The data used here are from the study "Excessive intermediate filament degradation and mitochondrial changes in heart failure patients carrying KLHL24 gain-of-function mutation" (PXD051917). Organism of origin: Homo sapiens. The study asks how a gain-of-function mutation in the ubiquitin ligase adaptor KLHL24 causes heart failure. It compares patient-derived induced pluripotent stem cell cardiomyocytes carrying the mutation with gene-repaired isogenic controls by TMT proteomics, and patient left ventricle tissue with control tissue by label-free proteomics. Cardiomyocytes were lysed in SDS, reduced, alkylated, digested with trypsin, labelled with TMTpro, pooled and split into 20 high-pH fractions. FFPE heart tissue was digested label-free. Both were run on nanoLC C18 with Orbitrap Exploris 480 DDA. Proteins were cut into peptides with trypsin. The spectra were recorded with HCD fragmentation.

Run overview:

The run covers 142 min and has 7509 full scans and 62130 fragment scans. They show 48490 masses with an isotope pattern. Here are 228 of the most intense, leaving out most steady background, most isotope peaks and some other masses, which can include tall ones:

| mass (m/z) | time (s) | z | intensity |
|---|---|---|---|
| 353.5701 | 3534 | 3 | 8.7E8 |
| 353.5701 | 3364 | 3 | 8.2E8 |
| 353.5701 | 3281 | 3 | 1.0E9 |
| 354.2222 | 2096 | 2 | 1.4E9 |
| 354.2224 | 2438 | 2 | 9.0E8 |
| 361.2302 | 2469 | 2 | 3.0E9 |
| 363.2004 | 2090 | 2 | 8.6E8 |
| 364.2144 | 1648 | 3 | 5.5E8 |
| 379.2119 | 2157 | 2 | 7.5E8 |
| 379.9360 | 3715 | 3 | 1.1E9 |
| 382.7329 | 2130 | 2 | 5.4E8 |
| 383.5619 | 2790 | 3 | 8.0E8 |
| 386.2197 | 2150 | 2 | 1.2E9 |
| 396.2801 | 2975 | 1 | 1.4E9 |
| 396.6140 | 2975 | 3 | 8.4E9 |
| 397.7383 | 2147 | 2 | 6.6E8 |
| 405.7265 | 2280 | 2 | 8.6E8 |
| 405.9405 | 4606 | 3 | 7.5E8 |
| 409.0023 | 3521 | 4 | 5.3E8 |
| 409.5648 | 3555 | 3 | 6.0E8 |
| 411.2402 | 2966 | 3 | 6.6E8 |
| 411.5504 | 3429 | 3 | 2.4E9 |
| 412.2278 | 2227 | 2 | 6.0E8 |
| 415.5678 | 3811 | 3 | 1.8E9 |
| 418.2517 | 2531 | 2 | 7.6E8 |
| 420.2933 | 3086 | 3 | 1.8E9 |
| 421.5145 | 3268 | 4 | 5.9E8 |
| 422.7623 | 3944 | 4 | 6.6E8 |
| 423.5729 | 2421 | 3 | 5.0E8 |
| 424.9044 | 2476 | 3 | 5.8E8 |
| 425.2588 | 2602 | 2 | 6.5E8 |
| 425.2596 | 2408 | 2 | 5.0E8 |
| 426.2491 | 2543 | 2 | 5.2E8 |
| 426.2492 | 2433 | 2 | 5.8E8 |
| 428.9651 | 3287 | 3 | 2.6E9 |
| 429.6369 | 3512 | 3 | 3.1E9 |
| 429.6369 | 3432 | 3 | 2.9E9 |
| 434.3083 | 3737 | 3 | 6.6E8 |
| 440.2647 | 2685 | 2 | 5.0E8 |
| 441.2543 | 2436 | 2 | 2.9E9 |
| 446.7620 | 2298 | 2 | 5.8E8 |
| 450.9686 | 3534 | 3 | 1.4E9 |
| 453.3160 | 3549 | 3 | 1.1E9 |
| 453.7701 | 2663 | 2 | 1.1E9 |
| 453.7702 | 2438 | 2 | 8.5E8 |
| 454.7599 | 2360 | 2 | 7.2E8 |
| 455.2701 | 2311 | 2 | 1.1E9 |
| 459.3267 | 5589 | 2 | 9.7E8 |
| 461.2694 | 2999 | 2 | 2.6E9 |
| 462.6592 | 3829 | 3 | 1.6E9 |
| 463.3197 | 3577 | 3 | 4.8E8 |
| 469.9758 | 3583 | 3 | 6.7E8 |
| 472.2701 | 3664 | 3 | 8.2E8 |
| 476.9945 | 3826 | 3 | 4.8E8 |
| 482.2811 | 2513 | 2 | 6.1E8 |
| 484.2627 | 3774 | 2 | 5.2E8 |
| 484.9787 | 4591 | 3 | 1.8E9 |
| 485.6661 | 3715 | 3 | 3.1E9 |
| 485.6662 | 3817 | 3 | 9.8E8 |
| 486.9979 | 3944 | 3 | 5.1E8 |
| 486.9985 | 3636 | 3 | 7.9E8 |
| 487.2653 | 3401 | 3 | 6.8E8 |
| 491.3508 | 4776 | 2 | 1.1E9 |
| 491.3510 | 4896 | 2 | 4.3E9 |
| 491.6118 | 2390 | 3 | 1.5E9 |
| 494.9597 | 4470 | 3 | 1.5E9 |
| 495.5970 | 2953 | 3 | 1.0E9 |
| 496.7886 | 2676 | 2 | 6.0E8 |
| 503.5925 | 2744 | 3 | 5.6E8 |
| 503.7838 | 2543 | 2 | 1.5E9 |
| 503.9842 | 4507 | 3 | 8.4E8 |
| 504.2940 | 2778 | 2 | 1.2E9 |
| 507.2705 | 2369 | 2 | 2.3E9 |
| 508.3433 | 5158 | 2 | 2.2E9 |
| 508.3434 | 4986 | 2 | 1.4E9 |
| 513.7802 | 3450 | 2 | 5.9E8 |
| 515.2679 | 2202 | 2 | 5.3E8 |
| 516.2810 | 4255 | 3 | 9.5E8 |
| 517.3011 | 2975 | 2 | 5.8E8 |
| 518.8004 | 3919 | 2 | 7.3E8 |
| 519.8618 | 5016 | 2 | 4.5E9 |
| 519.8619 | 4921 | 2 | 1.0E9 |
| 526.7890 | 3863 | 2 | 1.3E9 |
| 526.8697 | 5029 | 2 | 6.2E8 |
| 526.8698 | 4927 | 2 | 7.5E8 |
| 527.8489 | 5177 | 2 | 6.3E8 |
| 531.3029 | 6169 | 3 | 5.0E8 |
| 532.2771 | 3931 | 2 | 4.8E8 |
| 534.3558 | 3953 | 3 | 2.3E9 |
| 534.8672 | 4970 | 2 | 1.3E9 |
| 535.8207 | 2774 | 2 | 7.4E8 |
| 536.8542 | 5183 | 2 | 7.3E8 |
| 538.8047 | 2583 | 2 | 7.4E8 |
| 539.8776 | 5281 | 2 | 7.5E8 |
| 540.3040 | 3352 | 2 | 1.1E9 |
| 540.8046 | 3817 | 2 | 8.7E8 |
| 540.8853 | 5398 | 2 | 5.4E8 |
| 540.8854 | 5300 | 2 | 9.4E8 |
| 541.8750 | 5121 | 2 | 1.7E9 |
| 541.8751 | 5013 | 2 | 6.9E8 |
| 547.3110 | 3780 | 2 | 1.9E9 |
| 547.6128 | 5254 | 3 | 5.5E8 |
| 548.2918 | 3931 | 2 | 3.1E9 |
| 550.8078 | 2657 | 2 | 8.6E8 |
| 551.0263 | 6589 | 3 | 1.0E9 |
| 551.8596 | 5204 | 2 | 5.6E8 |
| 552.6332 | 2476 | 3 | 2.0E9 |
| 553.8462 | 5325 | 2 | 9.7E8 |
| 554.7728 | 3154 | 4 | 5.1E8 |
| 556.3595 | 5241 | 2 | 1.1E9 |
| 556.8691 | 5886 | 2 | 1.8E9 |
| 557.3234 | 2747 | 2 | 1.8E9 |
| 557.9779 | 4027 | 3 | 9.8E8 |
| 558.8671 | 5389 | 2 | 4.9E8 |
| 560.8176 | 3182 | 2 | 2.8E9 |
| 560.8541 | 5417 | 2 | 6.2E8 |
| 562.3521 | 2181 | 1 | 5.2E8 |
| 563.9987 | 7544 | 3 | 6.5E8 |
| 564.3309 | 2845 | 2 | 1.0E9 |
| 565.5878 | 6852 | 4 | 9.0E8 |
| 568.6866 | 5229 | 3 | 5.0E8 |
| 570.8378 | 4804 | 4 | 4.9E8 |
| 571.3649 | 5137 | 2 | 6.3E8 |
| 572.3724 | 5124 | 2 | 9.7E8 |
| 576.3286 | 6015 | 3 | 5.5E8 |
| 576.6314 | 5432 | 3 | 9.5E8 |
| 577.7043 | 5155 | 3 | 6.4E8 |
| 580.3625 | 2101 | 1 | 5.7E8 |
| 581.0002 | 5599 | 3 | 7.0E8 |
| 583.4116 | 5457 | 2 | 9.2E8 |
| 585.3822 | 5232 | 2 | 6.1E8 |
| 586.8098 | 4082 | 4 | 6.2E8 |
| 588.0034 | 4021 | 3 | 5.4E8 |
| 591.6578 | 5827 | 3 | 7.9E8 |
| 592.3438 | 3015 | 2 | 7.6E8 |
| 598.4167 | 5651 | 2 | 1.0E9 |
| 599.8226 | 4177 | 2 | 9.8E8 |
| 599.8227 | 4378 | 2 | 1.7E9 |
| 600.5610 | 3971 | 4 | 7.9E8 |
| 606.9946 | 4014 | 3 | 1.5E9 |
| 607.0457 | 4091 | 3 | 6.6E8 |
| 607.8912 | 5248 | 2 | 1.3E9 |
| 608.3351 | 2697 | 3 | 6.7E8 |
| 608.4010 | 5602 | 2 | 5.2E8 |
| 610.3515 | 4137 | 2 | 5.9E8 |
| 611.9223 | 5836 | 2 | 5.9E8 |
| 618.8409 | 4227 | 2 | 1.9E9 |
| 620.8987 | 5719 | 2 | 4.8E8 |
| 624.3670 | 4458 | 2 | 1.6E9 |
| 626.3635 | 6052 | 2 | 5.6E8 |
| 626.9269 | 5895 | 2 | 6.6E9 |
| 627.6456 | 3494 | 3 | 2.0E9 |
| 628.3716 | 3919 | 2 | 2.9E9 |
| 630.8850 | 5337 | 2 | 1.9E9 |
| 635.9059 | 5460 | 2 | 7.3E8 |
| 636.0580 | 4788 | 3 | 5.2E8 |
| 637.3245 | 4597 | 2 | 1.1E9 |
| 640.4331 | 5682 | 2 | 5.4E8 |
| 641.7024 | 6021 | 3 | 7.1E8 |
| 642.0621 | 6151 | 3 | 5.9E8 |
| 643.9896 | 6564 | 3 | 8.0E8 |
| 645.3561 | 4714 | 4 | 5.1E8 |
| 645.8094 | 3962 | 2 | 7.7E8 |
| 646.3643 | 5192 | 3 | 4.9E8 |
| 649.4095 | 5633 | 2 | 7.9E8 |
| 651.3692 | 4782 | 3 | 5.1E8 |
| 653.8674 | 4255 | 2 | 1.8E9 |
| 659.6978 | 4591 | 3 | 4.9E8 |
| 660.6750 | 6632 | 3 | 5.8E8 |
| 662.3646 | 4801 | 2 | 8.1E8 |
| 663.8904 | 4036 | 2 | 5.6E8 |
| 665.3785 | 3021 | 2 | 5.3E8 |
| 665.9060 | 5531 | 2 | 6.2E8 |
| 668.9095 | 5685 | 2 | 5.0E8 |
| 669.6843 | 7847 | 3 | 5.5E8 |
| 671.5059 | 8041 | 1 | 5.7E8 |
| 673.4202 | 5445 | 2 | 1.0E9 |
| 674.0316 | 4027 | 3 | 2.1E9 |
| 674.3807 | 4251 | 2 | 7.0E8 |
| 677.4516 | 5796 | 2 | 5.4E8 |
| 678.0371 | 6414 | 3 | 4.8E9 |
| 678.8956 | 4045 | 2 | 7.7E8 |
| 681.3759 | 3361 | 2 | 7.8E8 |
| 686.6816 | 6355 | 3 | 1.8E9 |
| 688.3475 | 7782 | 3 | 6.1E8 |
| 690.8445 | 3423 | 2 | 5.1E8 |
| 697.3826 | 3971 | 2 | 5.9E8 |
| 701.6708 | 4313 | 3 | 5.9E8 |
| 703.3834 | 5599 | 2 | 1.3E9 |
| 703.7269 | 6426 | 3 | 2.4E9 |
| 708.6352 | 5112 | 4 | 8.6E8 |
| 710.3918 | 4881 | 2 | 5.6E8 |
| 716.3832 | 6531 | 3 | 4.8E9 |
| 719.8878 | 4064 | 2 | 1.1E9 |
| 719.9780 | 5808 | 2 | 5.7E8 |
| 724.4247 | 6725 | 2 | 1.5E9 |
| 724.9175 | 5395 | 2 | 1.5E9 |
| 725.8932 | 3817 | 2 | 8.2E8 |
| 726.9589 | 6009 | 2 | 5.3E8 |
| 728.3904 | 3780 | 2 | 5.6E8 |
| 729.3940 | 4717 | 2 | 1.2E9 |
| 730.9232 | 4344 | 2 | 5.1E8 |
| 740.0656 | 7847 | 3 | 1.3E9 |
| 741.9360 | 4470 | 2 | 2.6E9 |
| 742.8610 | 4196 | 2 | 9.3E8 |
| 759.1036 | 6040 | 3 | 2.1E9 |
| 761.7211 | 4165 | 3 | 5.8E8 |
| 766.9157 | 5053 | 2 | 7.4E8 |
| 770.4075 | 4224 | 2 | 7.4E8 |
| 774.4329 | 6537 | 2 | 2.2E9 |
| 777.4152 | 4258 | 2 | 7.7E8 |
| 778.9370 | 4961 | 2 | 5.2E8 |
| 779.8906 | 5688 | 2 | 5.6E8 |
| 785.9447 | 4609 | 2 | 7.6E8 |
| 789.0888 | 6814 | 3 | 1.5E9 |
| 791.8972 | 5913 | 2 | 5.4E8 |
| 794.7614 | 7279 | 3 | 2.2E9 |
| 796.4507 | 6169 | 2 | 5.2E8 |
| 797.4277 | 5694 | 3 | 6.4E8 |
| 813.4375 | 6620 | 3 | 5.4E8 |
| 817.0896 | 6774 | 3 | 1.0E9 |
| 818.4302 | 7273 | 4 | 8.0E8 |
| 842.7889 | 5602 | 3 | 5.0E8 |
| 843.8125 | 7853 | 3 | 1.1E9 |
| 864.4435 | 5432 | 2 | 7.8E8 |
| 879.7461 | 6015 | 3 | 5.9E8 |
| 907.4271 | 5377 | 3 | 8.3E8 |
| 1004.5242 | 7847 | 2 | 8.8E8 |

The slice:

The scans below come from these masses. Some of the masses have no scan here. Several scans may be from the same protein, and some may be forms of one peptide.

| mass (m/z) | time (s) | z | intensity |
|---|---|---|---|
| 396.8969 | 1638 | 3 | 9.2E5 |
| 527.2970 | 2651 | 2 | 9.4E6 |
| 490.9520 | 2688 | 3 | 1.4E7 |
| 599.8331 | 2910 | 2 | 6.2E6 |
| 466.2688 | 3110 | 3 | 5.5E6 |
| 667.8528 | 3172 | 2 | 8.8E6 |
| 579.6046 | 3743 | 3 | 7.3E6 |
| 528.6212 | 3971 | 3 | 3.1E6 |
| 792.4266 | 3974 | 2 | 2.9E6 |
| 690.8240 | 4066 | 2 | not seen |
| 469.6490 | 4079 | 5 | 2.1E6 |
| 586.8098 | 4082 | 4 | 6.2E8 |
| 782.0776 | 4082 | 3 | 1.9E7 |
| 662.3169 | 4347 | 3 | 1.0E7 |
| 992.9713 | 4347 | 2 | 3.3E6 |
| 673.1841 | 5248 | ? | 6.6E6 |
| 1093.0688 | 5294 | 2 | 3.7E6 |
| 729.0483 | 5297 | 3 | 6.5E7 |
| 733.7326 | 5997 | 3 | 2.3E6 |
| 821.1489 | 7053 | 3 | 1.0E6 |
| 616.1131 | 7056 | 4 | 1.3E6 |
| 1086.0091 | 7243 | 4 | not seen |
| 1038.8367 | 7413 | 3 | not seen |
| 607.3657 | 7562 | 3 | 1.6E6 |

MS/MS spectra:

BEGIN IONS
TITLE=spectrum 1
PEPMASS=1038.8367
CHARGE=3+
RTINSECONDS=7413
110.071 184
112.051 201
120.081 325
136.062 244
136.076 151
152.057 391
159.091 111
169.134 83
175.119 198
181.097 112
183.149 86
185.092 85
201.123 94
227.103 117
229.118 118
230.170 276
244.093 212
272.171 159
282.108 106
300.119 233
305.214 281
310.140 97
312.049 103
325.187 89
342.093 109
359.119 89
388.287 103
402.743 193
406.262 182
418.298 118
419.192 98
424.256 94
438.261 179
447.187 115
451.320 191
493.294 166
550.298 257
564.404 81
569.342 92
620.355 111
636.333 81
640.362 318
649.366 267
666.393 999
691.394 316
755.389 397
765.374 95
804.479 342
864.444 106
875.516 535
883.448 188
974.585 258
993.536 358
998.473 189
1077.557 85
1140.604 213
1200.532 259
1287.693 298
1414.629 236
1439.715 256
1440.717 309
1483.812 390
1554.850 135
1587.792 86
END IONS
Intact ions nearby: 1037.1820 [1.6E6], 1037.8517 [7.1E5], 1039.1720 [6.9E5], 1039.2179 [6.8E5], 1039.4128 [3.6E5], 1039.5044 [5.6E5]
Peptide candidates:
1) (tmtpro)-TSFDQDSDVDIFPSDFPTEPPSLPR selected as M+1: firm
From: DNA topoisomerase 2-beta (TOP2B, Q02880)
Fragment assignments:
120.081,immonium F
175.119,y1
272.171,y2
282.108,int PSD-H2O
300.119,int PSD
305.214,whole tag
325.187,y6-NH3^2+
359.119,int DQD
406.262,b1
447.187,int FPSD
493.294,b2
569.342,y5
640.362,b3
649.366,y6-NH3
666.393,y6
755.389,b4
883.448,b5
993.536,y9
998.473,b6
1140.604,y10
1200.532,b8
1414.629,b10
1439.715,y13
1440.717,y13 isotope

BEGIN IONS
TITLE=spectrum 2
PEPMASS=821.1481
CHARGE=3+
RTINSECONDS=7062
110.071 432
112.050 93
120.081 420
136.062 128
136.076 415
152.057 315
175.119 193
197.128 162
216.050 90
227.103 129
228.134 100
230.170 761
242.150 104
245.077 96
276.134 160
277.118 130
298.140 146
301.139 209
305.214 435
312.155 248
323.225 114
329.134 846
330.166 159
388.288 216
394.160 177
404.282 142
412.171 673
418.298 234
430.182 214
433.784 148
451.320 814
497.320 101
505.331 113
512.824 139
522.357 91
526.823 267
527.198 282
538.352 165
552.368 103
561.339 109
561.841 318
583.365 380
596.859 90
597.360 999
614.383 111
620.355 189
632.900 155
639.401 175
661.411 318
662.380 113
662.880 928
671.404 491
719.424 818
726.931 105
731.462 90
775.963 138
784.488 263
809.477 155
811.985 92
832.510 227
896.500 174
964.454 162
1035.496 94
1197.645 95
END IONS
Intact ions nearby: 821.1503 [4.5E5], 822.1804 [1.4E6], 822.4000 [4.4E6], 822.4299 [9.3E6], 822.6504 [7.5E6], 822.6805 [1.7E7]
Peptide candidates:
1) (tmtpro)-K(tmtpro)EWLVGMLGAESTK(tmtpro): firm
From: DNA topoisomerase 2-beta (TOP2B, Q02880)
Fragment assignments:
305.214,whole tag
433.784,b2^2+
451.320,y1
526.823,b3^2+
552.368,y2
583.365,b4^2+
632.900,b5^2+
639.401,y3
661.411,b6^2+
726.931,b7^2+
811.985,b9^2+
896.500,y6
1197.645,y9

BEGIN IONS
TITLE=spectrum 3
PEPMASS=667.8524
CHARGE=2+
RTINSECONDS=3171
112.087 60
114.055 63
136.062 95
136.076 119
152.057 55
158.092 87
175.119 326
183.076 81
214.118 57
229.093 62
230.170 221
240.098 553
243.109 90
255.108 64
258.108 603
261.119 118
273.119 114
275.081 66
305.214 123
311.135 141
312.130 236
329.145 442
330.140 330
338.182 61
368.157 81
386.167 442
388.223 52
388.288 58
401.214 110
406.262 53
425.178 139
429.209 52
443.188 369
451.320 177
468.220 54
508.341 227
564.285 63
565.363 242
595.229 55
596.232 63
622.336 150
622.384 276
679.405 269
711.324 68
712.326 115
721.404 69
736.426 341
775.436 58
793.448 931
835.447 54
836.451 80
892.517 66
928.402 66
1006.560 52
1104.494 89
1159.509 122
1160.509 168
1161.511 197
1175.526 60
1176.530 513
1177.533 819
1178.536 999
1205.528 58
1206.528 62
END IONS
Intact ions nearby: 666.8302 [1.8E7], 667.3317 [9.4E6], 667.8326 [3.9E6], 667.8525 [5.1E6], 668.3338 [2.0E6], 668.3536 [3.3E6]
Peptide candidates:
1) (ac)-ASGAGGVGGGGGGK(tmtpro): firm
From: Nuclear pore complex protein Nup153 (NUP153, P49790)
Fragment assignments:
114.055,b1
183.076,b2-H2O
214.118,int GGV
229.093,int GGGG
240.098,b3-H2O
243.109,int GAGG
258.108,b3
273.119,int SGAG
305.214,whole tag
311.135,b4-H2O
329.145,b4
368.157,b5-H2O
386.167,b5
425.178,b6-H2O
443.188,b6
451.320,y1
508.341,y2
565.363,y3
622.384,y4
679.405,y5
736.426,y6
793.448,y7
892.517,y8
1006.560,y10
Apparently also in the isolation window: (tmtpro)-TSEVNC(cam)YR [z=2] - y1 175.119, y2 338.182, b3 622.336, y5 711.324, b4 721.404, b5 835.447

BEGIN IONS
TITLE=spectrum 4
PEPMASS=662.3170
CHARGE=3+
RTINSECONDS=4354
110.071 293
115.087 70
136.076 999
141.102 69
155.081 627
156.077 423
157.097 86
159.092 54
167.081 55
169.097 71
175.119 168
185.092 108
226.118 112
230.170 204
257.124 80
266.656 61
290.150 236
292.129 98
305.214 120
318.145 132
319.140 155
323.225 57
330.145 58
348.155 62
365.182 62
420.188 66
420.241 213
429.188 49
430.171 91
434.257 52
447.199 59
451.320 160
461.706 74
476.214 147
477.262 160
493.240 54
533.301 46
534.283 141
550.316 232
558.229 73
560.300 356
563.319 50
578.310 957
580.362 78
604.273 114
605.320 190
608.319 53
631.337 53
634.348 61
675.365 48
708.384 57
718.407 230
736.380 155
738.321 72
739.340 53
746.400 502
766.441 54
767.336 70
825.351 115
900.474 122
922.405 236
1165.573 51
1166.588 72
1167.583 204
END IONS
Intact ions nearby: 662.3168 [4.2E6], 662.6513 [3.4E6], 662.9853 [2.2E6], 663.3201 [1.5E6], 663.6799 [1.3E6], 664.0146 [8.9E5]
Peptide candidates:
1) (tmtpro)-DGTPAPGYPSYQQYH: firm
From: Mitochondrial import inner membrane translocase subunit Tim17-B (TIMM17B, O60830)
Fragment assignments:
110.071,immonium H
136.076,immonium Y
141.102,int PA-CO
155.081,int PG
156.077,y1
157.097,int PS-CO
167.081,int PS-H2O
169.097,int PA
185.092,int PS
226.118,int APG
257.124,int QQ
292.129,int YQ
305.214,whole tag
318.145,int PGY
319.140,y2
330.145,int YPS-H2O
348.155,int YPS
420.188,int YQQ
420.241,b1
429.188,y3-H2O
430.171,y3-NH3
447.199,y3
461.706,y7^2+
476.214,int PSYQ
477.262,b2
550.316,a3
558.229,y4-NH3
560.300,b3-H2O
578.310,b3
604.273,int PSYQQ
675.365,b4
718.407,a5
738.321,y5
746.400,b5
767.336,int PSYQQY
825.351,y6
900.474,b7
922.405,y7

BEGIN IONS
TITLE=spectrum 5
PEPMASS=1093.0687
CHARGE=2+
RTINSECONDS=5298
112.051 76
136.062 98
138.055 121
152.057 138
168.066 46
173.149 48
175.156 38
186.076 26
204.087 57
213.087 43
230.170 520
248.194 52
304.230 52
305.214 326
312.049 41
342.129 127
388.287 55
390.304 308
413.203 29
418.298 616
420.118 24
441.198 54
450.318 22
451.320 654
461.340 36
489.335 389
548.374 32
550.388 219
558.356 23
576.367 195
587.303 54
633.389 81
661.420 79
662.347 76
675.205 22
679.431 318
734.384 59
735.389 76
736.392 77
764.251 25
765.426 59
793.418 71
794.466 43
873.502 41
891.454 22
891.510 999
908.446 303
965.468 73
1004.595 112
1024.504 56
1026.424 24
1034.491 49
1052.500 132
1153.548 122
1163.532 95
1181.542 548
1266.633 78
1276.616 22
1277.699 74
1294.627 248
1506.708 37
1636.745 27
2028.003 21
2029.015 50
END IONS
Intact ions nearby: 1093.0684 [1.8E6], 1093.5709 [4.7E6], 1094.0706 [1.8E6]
Peptide candidates:
1) (tmtpro)-LASGC(cam)DGSEIPDEVK(tmtpro): firm
From: STE20/SPS1-related proline-alanine-rich protein kinase (STK39, Q9UEW8)
Fragment assignments:
213.087,int PD
305.214,whole tag
342.129,int PDE
390.304,a1
418.298,b1
420.118,int SGC(cam)D
441.198,int PDEV
451.320,y1
461.340,a2
489.335,b2
548.374,a3
550.388,y2
558.356,b3-H2O
576.367,b3
633.389,b4
661.420,y3-H2O
679.431,y3
765.426,a5
793.418,b5
873.502,y5-H2O
891.510,y5
908.446,b6
965.468,b7
1004.595,y6
1024.504,a8
1034.491,b8-H2O
1052.500,b8
1153.548,a9
1163.532,b9-H2O
1181.542,b9
1266.633,a10
1276.616,b10-H2O
1277.699,y9
1294.627,b10
1506.708,b12

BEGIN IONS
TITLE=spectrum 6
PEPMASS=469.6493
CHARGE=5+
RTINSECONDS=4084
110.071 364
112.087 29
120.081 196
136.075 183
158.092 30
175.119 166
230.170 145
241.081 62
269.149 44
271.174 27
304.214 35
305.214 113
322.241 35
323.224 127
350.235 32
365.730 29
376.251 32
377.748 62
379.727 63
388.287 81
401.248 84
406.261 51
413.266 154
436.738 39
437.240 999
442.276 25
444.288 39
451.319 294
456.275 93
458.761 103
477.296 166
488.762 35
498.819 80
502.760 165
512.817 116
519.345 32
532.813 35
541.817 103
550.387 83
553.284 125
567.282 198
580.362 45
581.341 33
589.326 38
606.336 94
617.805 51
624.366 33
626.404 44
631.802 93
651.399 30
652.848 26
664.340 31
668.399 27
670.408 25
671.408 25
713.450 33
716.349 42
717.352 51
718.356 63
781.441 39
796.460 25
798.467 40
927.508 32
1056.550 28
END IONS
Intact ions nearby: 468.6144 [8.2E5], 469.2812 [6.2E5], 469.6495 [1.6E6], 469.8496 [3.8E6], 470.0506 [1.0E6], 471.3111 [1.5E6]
Peptide candidates:
1) (tmtpro)-RPAEDMEEEQAFK(tmtpro)R: firm
From: Heterogeneous nuclear ribonucleoprotein K (HNRNPK, P61978)
Fragment assignments:
112.087,immonium R-NH3
120.081,immonium F
158.092,y1-NH3
175.119,y1
271.174,b2-NH3^2+
304.214,y2^2+
305.214,whole tag
377.748,y3^2+
379.727,b4^2+
413.266,y4^2+
437.240,b5^2+
477.296,y5^2+
502.760,b6^2+
532.813,y6-H2O^2+
541.817,y6^2+
567.282,b7^2+
606.336,y7^2+
631.802,b8^2+

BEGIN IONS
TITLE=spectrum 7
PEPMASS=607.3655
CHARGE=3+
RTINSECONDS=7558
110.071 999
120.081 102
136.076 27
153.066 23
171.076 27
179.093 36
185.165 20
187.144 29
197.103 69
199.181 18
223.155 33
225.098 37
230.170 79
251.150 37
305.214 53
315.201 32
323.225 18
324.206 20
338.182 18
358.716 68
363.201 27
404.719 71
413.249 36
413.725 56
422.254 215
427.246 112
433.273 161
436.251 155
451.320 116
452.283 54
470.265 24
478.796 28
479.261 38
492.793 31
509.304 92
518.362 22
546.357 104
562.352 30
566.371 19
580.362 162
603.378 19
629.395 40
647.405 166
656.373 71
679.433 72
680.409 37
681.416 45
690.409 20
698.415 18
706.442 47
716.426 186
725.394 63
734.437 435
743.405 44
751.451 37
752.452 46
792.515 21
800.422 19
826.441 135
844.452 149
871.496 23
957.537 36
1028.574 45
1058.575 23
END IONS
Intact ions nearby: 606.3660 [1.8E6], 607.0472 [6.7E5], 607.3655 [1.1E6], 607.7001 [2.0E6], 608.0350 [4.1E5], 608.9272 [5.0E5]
Peptide candidates:
1) (tmtpro)-FGFSTLALVEK(tmtpro): firm
From: Target of rapamycin complex 2 subunit MAPKAP1 (MAPKAP1, Q9BPZ7)
Fragment assignments:
120.081,immonium F
305.214,whole tag
451.320,y1
452.283,b1
509.304,b2
562.352,y2-H2O
580.362,y2
656.373,b3
679.433,y3
725.394,b4-H2O
743.405,b4
792.515,y4
826.441,b5-H2O
844.452,b5
957.537,b6
1028.574,b7

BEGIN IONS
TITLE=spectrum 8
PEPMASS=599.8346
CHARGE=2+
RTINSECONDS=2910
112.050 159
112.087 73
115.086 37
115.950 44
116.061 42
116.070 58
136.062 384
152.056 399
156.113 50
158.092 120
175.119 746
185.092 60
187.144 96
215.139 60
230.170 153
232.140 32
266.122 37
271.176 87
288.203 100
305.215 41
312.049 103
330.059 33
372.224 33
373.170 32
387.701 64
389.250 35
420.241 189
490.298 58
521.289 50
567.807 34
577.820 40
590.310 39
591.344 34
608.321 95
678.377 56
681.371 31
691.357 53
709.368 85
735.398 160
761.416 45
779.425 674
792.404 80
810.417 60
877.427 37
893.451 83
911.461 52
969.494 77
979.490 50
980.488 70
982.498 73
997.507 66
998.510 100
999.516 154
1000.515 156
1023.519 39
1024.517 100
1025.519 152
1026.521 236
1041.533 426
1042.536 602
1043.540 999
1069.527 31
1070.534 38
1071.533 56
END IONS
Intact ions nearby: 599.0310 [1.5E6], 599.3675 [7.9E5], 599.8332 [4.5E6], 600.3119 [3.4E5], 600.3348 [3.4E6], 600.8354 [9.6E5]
Peptide candidates:
1) (tmtpro)-DTSTTTIR: firm
From: UPF0489 protein C5orf22 (C5orf22, Q49AR2)
Fragment assignments:
112.087,immonium R-NH3
158.092,y1-NH3
175.119,y1
271.176,y2-NH3
288.203,y2
305.215,whole tag
372.224,y3-NH3
389.250,y3
420.241,b1
490.298,y4
521.289,b2
590.310,b3-H2O
591.344,y5
608.321,b3
678.377,y6
681.371,a4
691.357,b4-H2O
709.368,b4
761.416,y7-H2O
779.425,y7
792.404,b5-H2O
810.417,b5
893.451,b6-H2O
911.461,b6

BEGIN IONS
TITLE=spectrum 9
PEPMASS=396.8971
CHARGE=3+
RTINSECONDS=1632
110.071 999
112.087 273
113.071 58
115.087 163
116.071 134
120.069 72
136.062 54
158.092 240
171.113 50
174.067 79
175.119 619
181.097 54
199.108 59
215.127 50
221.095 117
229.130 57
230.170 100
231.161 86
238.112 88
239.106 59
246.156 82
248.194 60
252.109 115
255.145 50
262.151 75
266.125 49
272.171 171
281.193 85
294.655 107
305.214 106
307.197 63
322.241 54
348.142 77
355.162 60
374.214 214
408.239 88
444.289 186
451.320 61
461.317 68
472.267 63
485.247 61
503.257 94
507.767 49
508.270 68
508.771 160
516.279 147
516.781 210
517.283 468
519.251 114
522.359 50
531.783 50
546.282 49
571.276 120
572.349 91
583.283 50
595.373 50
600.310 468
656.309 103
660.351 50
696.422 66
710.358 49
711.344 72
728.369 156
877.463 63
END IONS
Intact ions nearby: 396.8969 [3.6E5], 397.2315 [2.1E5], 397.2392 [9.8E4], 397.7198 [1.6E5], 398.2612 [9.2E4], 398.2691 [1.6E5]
Peptide candidates:
1) (tmtpro)-RQPEQAR: firm
From: Rho GTPase-activating protein 44 (ARHGAP44, Q17R89)
Fragment assignments:
112.087,immonium R-NH3
158.092,y1-NH3
175.119,y1
229.130,y2-NH3
231.161,b1^2+
246.156,y2
305.214,whole tag
355.162,int QPE
374.214,y3
408.239,b4^2+
461.317,b1
472.267,b5^2+
485.247,y4-H2O
503.257,y4
572.349,b2-NH3
583.283,y5-NH3
600.310,y5
710.358,y6-H2O
711.344,y6-NH3
728.369,y6

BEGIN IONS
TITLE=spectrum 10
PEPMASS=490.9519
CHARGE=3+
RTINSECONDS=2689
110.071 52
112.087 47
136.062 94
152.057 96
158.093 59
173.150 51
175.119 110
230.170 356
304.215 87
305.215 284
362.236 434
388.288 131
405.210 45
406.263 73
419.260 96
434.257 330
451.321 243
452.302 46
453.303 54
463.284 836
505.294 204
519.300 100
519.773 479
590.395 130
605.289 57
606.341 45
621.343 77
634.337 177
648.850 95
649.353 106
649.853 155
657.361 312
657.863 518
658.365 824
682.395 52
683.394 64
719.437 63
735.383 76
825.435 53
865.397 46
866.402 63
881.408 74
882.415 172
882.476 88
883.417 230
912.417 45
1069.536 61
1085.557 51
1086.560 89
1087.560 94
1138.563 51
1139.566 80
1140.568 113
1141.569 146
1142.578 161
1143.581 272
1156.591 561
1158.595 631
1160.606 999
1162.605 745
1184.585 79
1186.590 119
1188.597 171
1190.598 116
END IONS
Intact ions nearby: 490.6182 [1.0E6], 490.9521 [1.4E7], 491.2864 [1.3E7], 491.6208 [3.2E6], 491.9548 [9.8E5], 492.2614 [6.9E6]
Peptide candidates:
1) (tmtpro)-EAETERK(tmtpro): good
From: Erlin-1 (ERLIN1, O75477) (or a close relative)
Fragment assignments:
112.087,immonium R-NH3
304.215,y2^2+
305.215,whole tag
406.263,a1
419.260,y4^2+
434.257,b1
451.321,y1
505.294,b2
519.300,y6^2+
590.395,y2-NH3
606.341,a3
634.337,b3
719.437,y3-NH3
735.383,b4

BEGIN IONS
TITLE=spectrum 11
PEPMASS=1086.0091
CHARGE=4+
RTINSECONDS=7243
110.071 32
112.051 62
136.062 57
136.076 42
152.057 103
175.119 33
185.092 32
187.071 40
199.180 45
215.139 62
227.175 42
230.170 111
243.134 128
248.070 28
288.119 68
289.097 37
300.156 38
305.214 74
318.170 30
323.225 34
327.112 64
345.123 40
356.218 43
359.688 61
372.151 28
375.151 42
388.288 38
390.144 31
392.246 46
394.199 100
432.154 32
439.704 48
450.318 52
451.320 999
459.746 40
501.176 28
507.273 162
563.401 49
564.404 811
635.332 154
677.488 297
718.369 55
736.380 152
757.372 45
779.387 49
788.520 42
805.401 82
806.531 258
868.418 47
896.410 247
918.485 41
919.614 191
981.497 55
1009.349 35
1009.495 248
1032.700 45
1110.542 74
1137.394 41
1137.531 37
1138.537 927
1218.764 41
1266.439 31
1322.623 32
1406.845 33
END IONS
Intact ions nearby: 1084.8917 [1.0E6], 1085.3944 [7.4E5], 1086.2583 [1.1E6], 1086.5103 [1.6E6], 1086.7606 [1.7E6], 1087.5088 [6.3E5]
Peptide candidates:
1) (tmtpro)-SDQTC(cam)LEPSC(cam)SC(cam)SSENQEC(cam)QTAASTGEILEILK(tmtpro): firm
From: UPF0489 protein C5orf22 (C5orf22, Q49AR2)
Fragment assignments:
185.092,int PS
187.071,int GE
199.180,int IL-CO
215.139,int LE-CO
227.175,int IL
243.134,int LE
248.070,int SC(cam)
288.119,int TGE
289.097,int C(cam)Q
300.156,int GEI
305.214,whole tag
327.112,int PSC(cam)-H2O
345.123,int PSC(cam)
356.218,int EIL
372.151,int ENQ
375.151,int STGE
390.144,int QTC(cam)
392.246,b1
432.154,int PSC(cam)S
451.320,y1
507.273,b2
564.404,y2
635.332,b3
677.488,y3
718.369,b4-H2O
736.380,b4
788.520,y4-H2O
806.531,y4
868.418,a5
896.410,b5
919.614,y5
981.497,a6
1009.495,b6
1032.700,y6
1110.542,a7
1138.537,b7
1218.764,y8
1322.623,b9
1406.845,y10

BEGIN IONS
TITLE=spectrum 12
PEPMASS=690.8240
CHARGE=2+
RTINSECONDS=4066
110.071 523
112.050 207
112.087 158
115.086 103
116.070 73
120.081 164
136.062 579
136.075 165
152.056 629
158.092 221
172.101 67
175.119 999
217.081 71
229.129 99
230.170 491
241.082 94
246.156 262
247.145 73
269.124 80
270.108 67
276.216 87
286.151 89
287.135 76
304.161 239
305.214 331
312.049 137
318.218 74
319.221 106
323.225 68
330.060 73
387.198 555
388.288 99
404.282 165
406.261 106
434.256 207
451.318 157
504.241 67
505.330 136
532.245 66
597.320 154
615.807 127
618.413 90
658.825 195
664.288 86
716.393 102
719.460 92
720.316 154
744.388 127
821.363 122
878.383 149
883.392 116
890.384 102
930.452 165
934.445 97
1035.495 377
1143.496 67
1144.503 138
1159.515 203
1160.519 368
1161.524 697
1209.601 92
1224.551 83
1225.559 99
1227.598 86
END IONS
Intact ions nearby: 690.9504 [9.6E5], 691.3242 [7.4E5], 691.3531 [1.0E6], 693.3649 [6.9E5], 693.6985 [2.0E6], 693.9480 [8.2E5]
Peptide candidates:
1) (tmtpro)-EYFADM(ox)ER: firm
From: DNA topoisomerase 2-beta (TOP2B, Q02880)
Fragment assignments:
112.087,immonium R-NH3
120.081,immonium F
136.075,immonium Y
158.092,y1-NH3
175.119,y1
286.151,y2-H2O
287.135,y2-NH3
304.161,y2
305.214,whole tag
387.198,y3-CH4SO
406.261,a1
434.256,b1
597.320,b2
658.825,precursor-CH4SO^2+
716.393,a3
744.388,b3
883.392,y7-CH4SO
930.452,b5

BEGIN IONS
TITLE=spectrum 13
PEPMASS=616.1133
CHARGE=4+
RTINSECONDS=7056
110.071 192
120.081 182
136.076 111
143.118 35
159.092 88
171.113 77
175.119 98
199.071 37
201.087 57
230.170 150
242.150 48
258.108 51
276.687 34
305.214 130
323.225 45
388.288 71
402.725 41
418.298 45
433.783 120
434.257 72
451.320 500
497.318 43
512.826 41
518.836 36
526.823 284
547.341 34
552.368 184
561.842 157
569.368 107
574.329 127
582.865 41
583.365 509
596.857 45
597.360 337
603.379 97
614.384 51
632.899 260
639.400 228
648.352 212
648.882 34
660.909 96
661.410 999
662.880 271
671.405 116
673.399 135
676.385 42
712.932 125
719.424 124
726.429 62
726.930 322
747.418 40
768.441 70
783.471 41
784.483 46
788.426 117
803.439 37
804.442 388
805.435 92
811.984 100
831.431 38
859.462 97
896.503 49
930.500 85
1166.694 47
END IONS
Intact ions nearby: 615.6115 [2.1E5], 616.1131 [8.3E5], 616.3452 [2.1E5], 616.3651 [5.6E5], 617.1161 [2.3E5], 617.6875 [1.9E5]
Same neutral mass as scan 2, at another charge and at about the same time. The peaks in common include scan 2's b5^2+, b6^2+, b7^2+, b9^2+, y1, y2, y3 and y6.
Peptide candidates:
1) (tmtpro)-K(tmtpro)EWLVGMLGAESTK(tmtpro): firm
From: DNA topoisomerase 2-beta (TOP2B, Q02880)
Fragment assignments:
143.118,int LG-CO
159.092,immonium W
171.113,int LG
201.087,int AE
242.150,int LGA
258.108,int GAE
276.687,y2^2+
305.214,whole tag
433.783,b2^2+
451.320,y1
526.823,b3^2+
552.368,y2
583.365,b4^2+
632.899,b5^2+
639.400,y3
661.410,b6^2+
726.930,b7^2+
768.441,y4
783.471,b8^2+
811.984,b9^2+
896.503,y6

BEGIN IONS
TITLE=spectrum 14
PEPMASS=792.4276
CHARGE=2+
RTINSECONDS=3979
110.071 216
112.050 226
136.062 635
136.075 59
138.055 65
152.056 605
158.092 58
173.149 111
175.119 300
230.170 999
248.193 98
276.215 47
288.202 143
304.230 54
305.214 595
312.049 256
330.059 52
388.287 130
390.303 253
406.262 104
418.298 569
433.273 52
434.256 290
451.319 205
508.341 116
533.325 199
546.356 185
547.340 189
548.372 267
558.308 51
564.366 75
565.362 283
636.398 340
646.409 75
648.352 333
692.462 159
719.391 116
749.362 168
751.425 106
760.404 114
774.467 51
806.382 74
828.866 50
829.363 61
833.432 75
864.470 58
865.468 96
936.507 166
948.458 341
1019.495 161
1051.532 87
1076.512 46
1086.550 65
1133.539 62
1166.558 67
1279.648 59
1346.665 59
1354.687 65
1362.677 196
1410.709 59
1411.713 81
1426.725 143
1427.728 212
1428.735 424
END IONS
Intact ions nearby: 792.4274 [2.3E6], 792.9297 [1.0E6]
Peptide candidates:
1) (tmtpro)-LDDANDAGGK(tmtpro): firm
From: DNA topoisomerase 2-beta (TOP2B, Q02880)
Fragment assignments:
305.214,whole tag
390.303,a1
418.298,b1
451.319,y1
508.341,y2
533.325,b2
565.362,y3
636.398,y4
648.352,b3
719.391,b4
751.425,y5
833.432,b5
865.468,y6
936.507,y7
948.458,b6
1019.495,b7
1051.532,y8
1076.512,b8
1133.539,b9
1166.558,y9

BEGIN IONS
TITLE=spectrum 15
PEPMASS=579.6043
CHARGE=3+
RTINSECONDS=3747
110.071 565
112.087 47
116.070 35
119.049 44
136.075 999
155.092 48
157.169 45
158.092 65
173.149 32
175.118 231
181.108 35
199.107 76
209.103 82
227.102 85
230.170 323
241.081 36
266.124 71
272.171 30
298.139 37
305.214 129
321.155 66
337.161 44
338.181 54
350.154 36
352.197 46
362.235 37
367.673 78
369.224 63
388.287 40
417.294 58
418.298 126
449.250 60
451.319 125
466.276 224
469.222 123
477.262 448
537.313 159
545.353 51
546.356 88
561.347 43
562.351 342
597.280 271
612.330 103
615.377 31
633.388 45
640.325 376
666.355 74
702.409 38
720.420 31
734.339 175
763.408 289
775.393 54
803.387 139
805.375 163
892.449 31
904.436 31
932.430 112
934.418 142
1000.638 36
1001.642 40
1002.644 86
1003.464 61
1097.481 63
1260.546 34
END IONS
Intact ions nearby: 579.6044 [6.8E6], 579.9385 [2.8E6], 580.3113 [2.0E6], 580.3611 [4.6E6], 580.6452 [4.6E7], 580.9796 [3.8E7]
Peptide candidates:
1) (tmtpro)-GDYYEAHQMYR: firm
From: Golgi to ER traffic protein 4 homolog (GET4, Q7L5D6)
Fragment assignments:
110.071,immonium H
112.087,immonium R-NH3
136.075,immonium Y
158.092,y1-NH3
175.118,y1
181.108,int AH-CO
209.103,int AH
266.124,int HQ
305.214,whole tag
321.155,y2-NH3
337.161,int AHQ
338.181,y2
362.235,b1
367.673,y5^2+
469.222,y3
477.262,b2
597.280,y4
612.330,a3
640.325,b3
734.339,y5
775.393,a4
803.387,b4
805.375,y6
904.436,a5
932.430,b5
934.418,y7
1003.464,b6
1097.481,y8
1260.546,y9

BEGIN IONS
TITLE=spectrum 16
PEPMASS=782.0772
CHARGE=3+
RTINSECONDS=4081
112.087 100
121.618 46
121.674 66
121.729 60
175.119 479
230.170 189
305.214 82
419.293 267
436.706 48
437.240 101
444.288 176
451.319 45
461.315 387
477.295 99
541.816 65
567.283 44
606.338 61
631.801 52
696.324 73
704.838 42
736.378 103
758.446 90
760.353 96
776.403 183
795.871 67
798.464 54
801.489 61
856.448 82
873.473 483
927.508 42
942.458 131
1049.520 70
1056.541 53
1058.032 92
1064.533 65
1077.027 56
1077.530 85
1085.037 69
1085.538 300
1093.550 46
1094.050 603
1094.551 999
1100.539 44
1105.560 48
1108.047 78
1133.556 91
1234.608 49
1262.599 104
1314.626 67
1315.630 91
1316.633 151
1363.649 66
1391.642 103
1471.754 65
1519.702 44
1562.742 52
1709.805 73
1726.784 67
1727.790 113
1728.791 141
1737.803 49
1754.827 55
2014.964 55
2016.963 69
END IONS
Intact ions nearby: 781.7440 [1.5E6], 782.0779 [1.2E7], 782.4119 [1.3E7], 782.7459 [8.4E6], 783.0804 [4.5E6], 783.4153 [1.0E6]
Same neutral mass as scan 6, in a different charge state and at about the same time. The peaks in common include that scan's b5^2+, b7^2+, b8^2+, y1, y5^2+, y6^2+ and y7^2+.
Peptide candidates:
1) (tmtpro)-RPAEDMEEEQAFK(tmtpro)R: firm
From: Heterogeneous nuclear ribonucleoprotein K (HNRNPK, P61978)
Fragment assignments:
112.087,immonium R-NH3
175.119,y1
305.214,whole tag
437.240,b5^2+
461.315,b1
477.295,y5^2+
541.816,y6^2+
567.283,b7^2+
606.338,y7^2+
631.801,b8^2+
696.324,b9^2+
736.378,y9^2+
758.446,b4
760.353,b10^2+
776.403,precursor-NH3^3+
795.871,b11^2+
856.448,b5-NH3
873.473,b5
942.458,y13^2+
1105.560,a7
1133.556,b7
1234.608,a8
1262.599,b8
1363.649,a9
1391.642,b9
1471.754,y9
1519.702,b10
1709.805,a12
1737.803,b12

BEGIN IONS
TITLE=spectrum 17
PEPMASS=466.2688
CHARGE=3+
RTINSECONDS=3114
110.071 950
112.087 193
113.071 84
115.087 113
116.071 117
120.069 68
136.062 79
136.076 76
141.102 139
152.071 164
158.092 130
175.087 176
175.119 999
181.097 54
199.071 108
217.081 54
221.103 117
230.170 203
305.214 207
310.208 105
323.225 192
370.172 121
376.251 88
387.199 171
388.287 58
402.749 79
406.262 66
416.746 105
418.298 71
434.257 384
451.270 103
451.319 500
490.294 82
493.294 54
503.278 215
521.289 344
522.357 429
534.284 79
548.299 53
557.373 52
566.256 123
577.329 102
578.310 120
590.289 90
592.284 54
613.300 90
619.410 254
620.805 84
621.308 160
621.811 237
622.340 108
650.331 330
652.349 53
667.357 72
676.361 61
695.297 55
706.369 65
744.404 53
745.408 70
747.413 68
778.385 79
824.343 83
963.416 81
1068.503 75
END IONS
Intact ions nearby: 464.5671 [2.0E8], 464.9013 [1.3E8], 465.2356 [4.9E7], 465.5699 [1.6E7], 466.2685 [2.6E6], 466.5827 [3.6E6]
Peptide candidates:
1) (tmtpro)-ESEQPAK(tmtpro): firm
From: Nuclear pore complex protein Nup153 (NUP153, P49790)
Fragment assignments:
305.214,whole tag
310.208,y3^2+
406.262,a1
434.257,b1
451.319,y1
493.294,a2
503.278,b2-H2O
521.289,b2
522.357,y2
619.410,y3
622.340,a3
650.331,b3
778.385,b4

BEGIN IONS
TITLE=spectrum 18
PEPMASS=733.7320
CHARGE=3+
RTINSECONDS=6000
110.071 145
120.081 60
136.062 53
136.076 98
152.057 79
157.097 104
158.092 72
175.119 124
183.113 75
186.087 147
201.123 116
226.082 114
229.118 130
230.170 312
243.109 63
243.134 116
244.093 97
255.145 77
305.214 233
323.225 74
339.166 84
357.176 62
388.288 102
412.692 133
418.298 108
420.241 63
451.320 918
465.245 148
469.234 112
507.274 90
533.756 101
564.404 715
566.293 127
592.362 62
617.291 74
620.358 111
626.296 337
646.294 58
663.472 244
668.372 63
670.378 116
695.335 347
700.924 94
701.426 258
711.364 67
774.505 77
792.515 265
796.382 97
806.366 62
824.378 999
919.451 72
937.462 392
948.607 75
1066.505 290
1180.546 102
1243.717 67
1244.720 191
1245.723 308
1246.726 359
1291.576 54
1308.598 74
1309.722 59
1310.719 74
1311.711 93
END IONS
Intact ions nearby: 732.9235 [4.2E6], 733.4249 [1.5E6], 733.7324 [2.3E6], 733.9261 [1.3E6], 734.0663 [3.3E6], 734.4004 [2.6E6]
Peptide candidates:
1) (tmtpro)-C(cam)TEELENAGVEVLK(tmtpro): firm
From: Glutathione reductase, mitochondrial (GSR, P00390)
Fragment assignments:
157.097,int GV
158.092,int NA-CO
186.087,int NA
201.123,int VE-CO
226.082,int EN-H2O
229.118,int VE
243.109,int NAG
243.134,int EL
244.093,int EN
305.214,whole tag
339.166,int LEN-H2O
357.176,int LEN
451.320,y1
465.245,b1
564.404,y2
566.293,b2
663.472,y3
695.335,b3
774.505,y4-H2O
792.515,y4
796.382,a4
806.366,b4-H2O
824.378,b4
919.451,b5-H2O
937.462,b5
948.607,y6
1066.505,b6
1180.546,b7
1244.720,y9-H2O
1291.576,b9-NH3
1308.598,b9

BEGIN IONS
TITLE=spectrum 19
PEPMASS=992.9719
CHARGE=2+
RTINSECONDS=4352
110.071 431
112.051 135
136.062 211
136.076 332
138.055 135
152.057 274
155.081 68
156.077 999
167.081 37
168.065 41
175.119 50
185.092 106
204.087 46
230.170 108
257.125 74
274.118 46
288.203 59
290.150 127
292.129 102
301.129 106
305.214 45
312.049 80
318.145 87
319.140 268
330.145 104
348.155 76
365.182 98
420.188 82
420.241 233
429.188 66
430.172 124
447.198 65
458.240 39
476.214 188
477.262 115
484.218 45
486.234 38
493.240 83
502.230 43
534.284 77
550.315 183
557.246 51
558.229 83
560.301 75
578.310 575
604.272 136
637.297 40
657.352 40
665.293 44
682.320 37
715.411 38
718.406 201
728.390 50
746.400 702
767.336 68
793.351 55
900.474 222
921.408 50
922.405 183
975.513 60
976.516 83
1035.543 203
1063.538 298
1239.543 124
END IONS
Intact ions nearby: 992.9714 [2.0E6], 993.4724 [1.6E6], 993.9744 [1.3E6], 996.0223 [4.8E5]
The same neutral mass as scan 4, in a different charge state and at about the same time. Shared peaks include scan 4's b2, b3, b5, b7, y1, y2, y3 and y7.
Peptide candidates:
1) (tmtpro)-DGTPAPGYPSYQQYH: firm
From: Mitochondrial import inner membrane translocase subunit Tim17-B (TIMM17B, O60830)
Fragment assignments:
110.071,immonium H
136.076,immonium Y
155.081,int PG
156.077,y1
167.081,int PS-H2O
185.092,int PS
257.125,int QQ
292.129,int YQ
301.129,y2-H2O
305.214,whole tag
318.145,int PGY
319.140,y2
330.145,int YPS-H2O
348.155,int YPS
420.188,int YQQ
420.241,b1
429.188,y3-H2O
430.172,y3-NH3
447.198,y3
476.214,int PSYQ
477.262,b2
486.234,int PAPGY
502.230,int PGYPS
550.315,a3
557.246,y4-H2O
558.229,y4-NH3
560.301,b3-H2O
578.310,b3
604.272,int PSYQQ
657.352,b4-H2O
665.293,int PGYPSY
718.406,a5
728.390,b5-H2O
746.400,b5
767.336,int PSYQQY
900.474,b7
922.405,y7
1035.543,a8
1063.538,b8
1239.543,y10

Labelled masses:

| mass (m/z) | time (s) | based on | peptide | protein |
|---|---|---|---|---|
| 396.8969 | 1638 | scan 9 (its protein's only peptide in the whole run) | (tmtpro)-RQPEQAR | ARHGAP44 (rests on one peptide) |
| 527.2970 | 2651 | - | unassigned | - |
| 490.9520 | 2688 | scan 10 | (tmtpro)-EAETERK(tmtpro) | ERLIN1 (or a close relative) |
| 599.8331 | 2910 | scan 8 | (tmtpro)-DTSTTTIR | C5orf22 |
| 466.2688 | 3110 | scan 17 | (tmtpro)-ESEQPAK(tmtpro) | NUP153 |
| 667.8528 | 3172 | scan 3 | (ac)-ASGAGGVGGGGGGK(tmtpro) | NUP153 |
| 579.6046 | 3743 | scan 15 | (tmtpro)-GDYYEAHQMYR | GET4 |
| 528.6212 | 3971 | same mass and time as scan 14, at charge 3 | (tmtpro)-LDDANDAGGK(tmtpro) | TOP2B |
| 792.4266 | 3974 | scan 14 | (tmtpro)-LDDANDAGGK(tmtpro) | TOP2B |
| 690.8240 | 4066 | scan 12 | (tmtpro)-EYFADM(ox)ER | TOP2B |
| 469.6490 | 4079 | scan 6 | (tmtpro)-RPAEDMEEEQAFK(tmtpro)R | HNRNPK |
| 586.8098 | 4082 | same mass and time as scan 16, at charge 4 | (tmtpro)-RPAEDMEEEQAFK(tmtpro)R | HNRNPK |
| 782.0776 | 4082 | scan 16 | (tmtpro)-RPAEDMEEEQAFK(tmtpro)R | HNRNPK |
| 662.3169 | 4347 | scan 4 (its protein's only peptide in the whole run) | (tmtpro)-DGTPAPGYPSYQQYH | TIMM17B (rests on one peptide) |
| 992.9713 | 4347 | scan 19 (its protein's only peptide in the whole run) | (tmtpro)-DGTPAPGYPSYQQYH | TIMM17B (rests on one peptide) |
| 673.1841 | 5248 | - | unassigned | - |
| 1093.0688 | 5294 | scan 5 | (tmtpro)-LASGC(cam)DGSEIPDEVK(tmtpro) | STK39 |
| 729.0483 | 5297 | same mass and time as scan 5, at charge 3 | (tmtpro)-LASGC(cam)DGSEIPDEVK(tmtpro) | STK39 |
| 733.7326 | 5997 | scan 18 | (tmtpro)-C(cam)TEELENAGVEVLK(tmtpro) | GSR |
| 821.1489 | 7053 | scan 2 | (tmtpro)-K(tmtpro)EWLVGMLGAESTK(tmtpro) | TOP2B |
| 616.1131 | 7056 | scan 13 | (tmtpro)-K(tmtpro)EWLVGMLGAESTK(tmtpro) | TOP2B |
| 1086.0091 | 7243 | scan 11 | (tmtpro)-SDQTC(cam)LEPSC(cam)SC(cam)SSENQEC(cam)QTAASTGEILEILK(tmtpro) | C5orf22 |
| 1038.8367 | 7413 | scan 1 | (tmtpro)-TSFDQDSDVDIFPSDFPTEPPSLPR selected as M+1 | TOP2B |
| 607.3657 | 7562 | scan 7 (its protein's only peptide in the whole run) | (tmtpro)-FGFSTLALVEK(tmtpro) | MAPKAP1 (rests on one peptide) |

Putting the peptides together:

- Scans 1, 2, 12, 13 and 14: 4 peptides of DNA topoisomerase 2-beta (TOP2B, Q02880). These scans cover residues 462-471, 647-654, 1055-1068 and 1575-1599 of its 1626 residues.
- Scans 3 and 17: 2 peptides of Nuclear pore complex protein Nup153 (NUP153, P49790). These scans cover residues 2-15 and 1162-1168 of its 1475 residues.
- Scans 8 and 11: 2 peptides of UPF0489 protein C5orf22 (C5orf22, Q49AR2). These scans cover residues 119-126 and 211-243 of its 442 residues.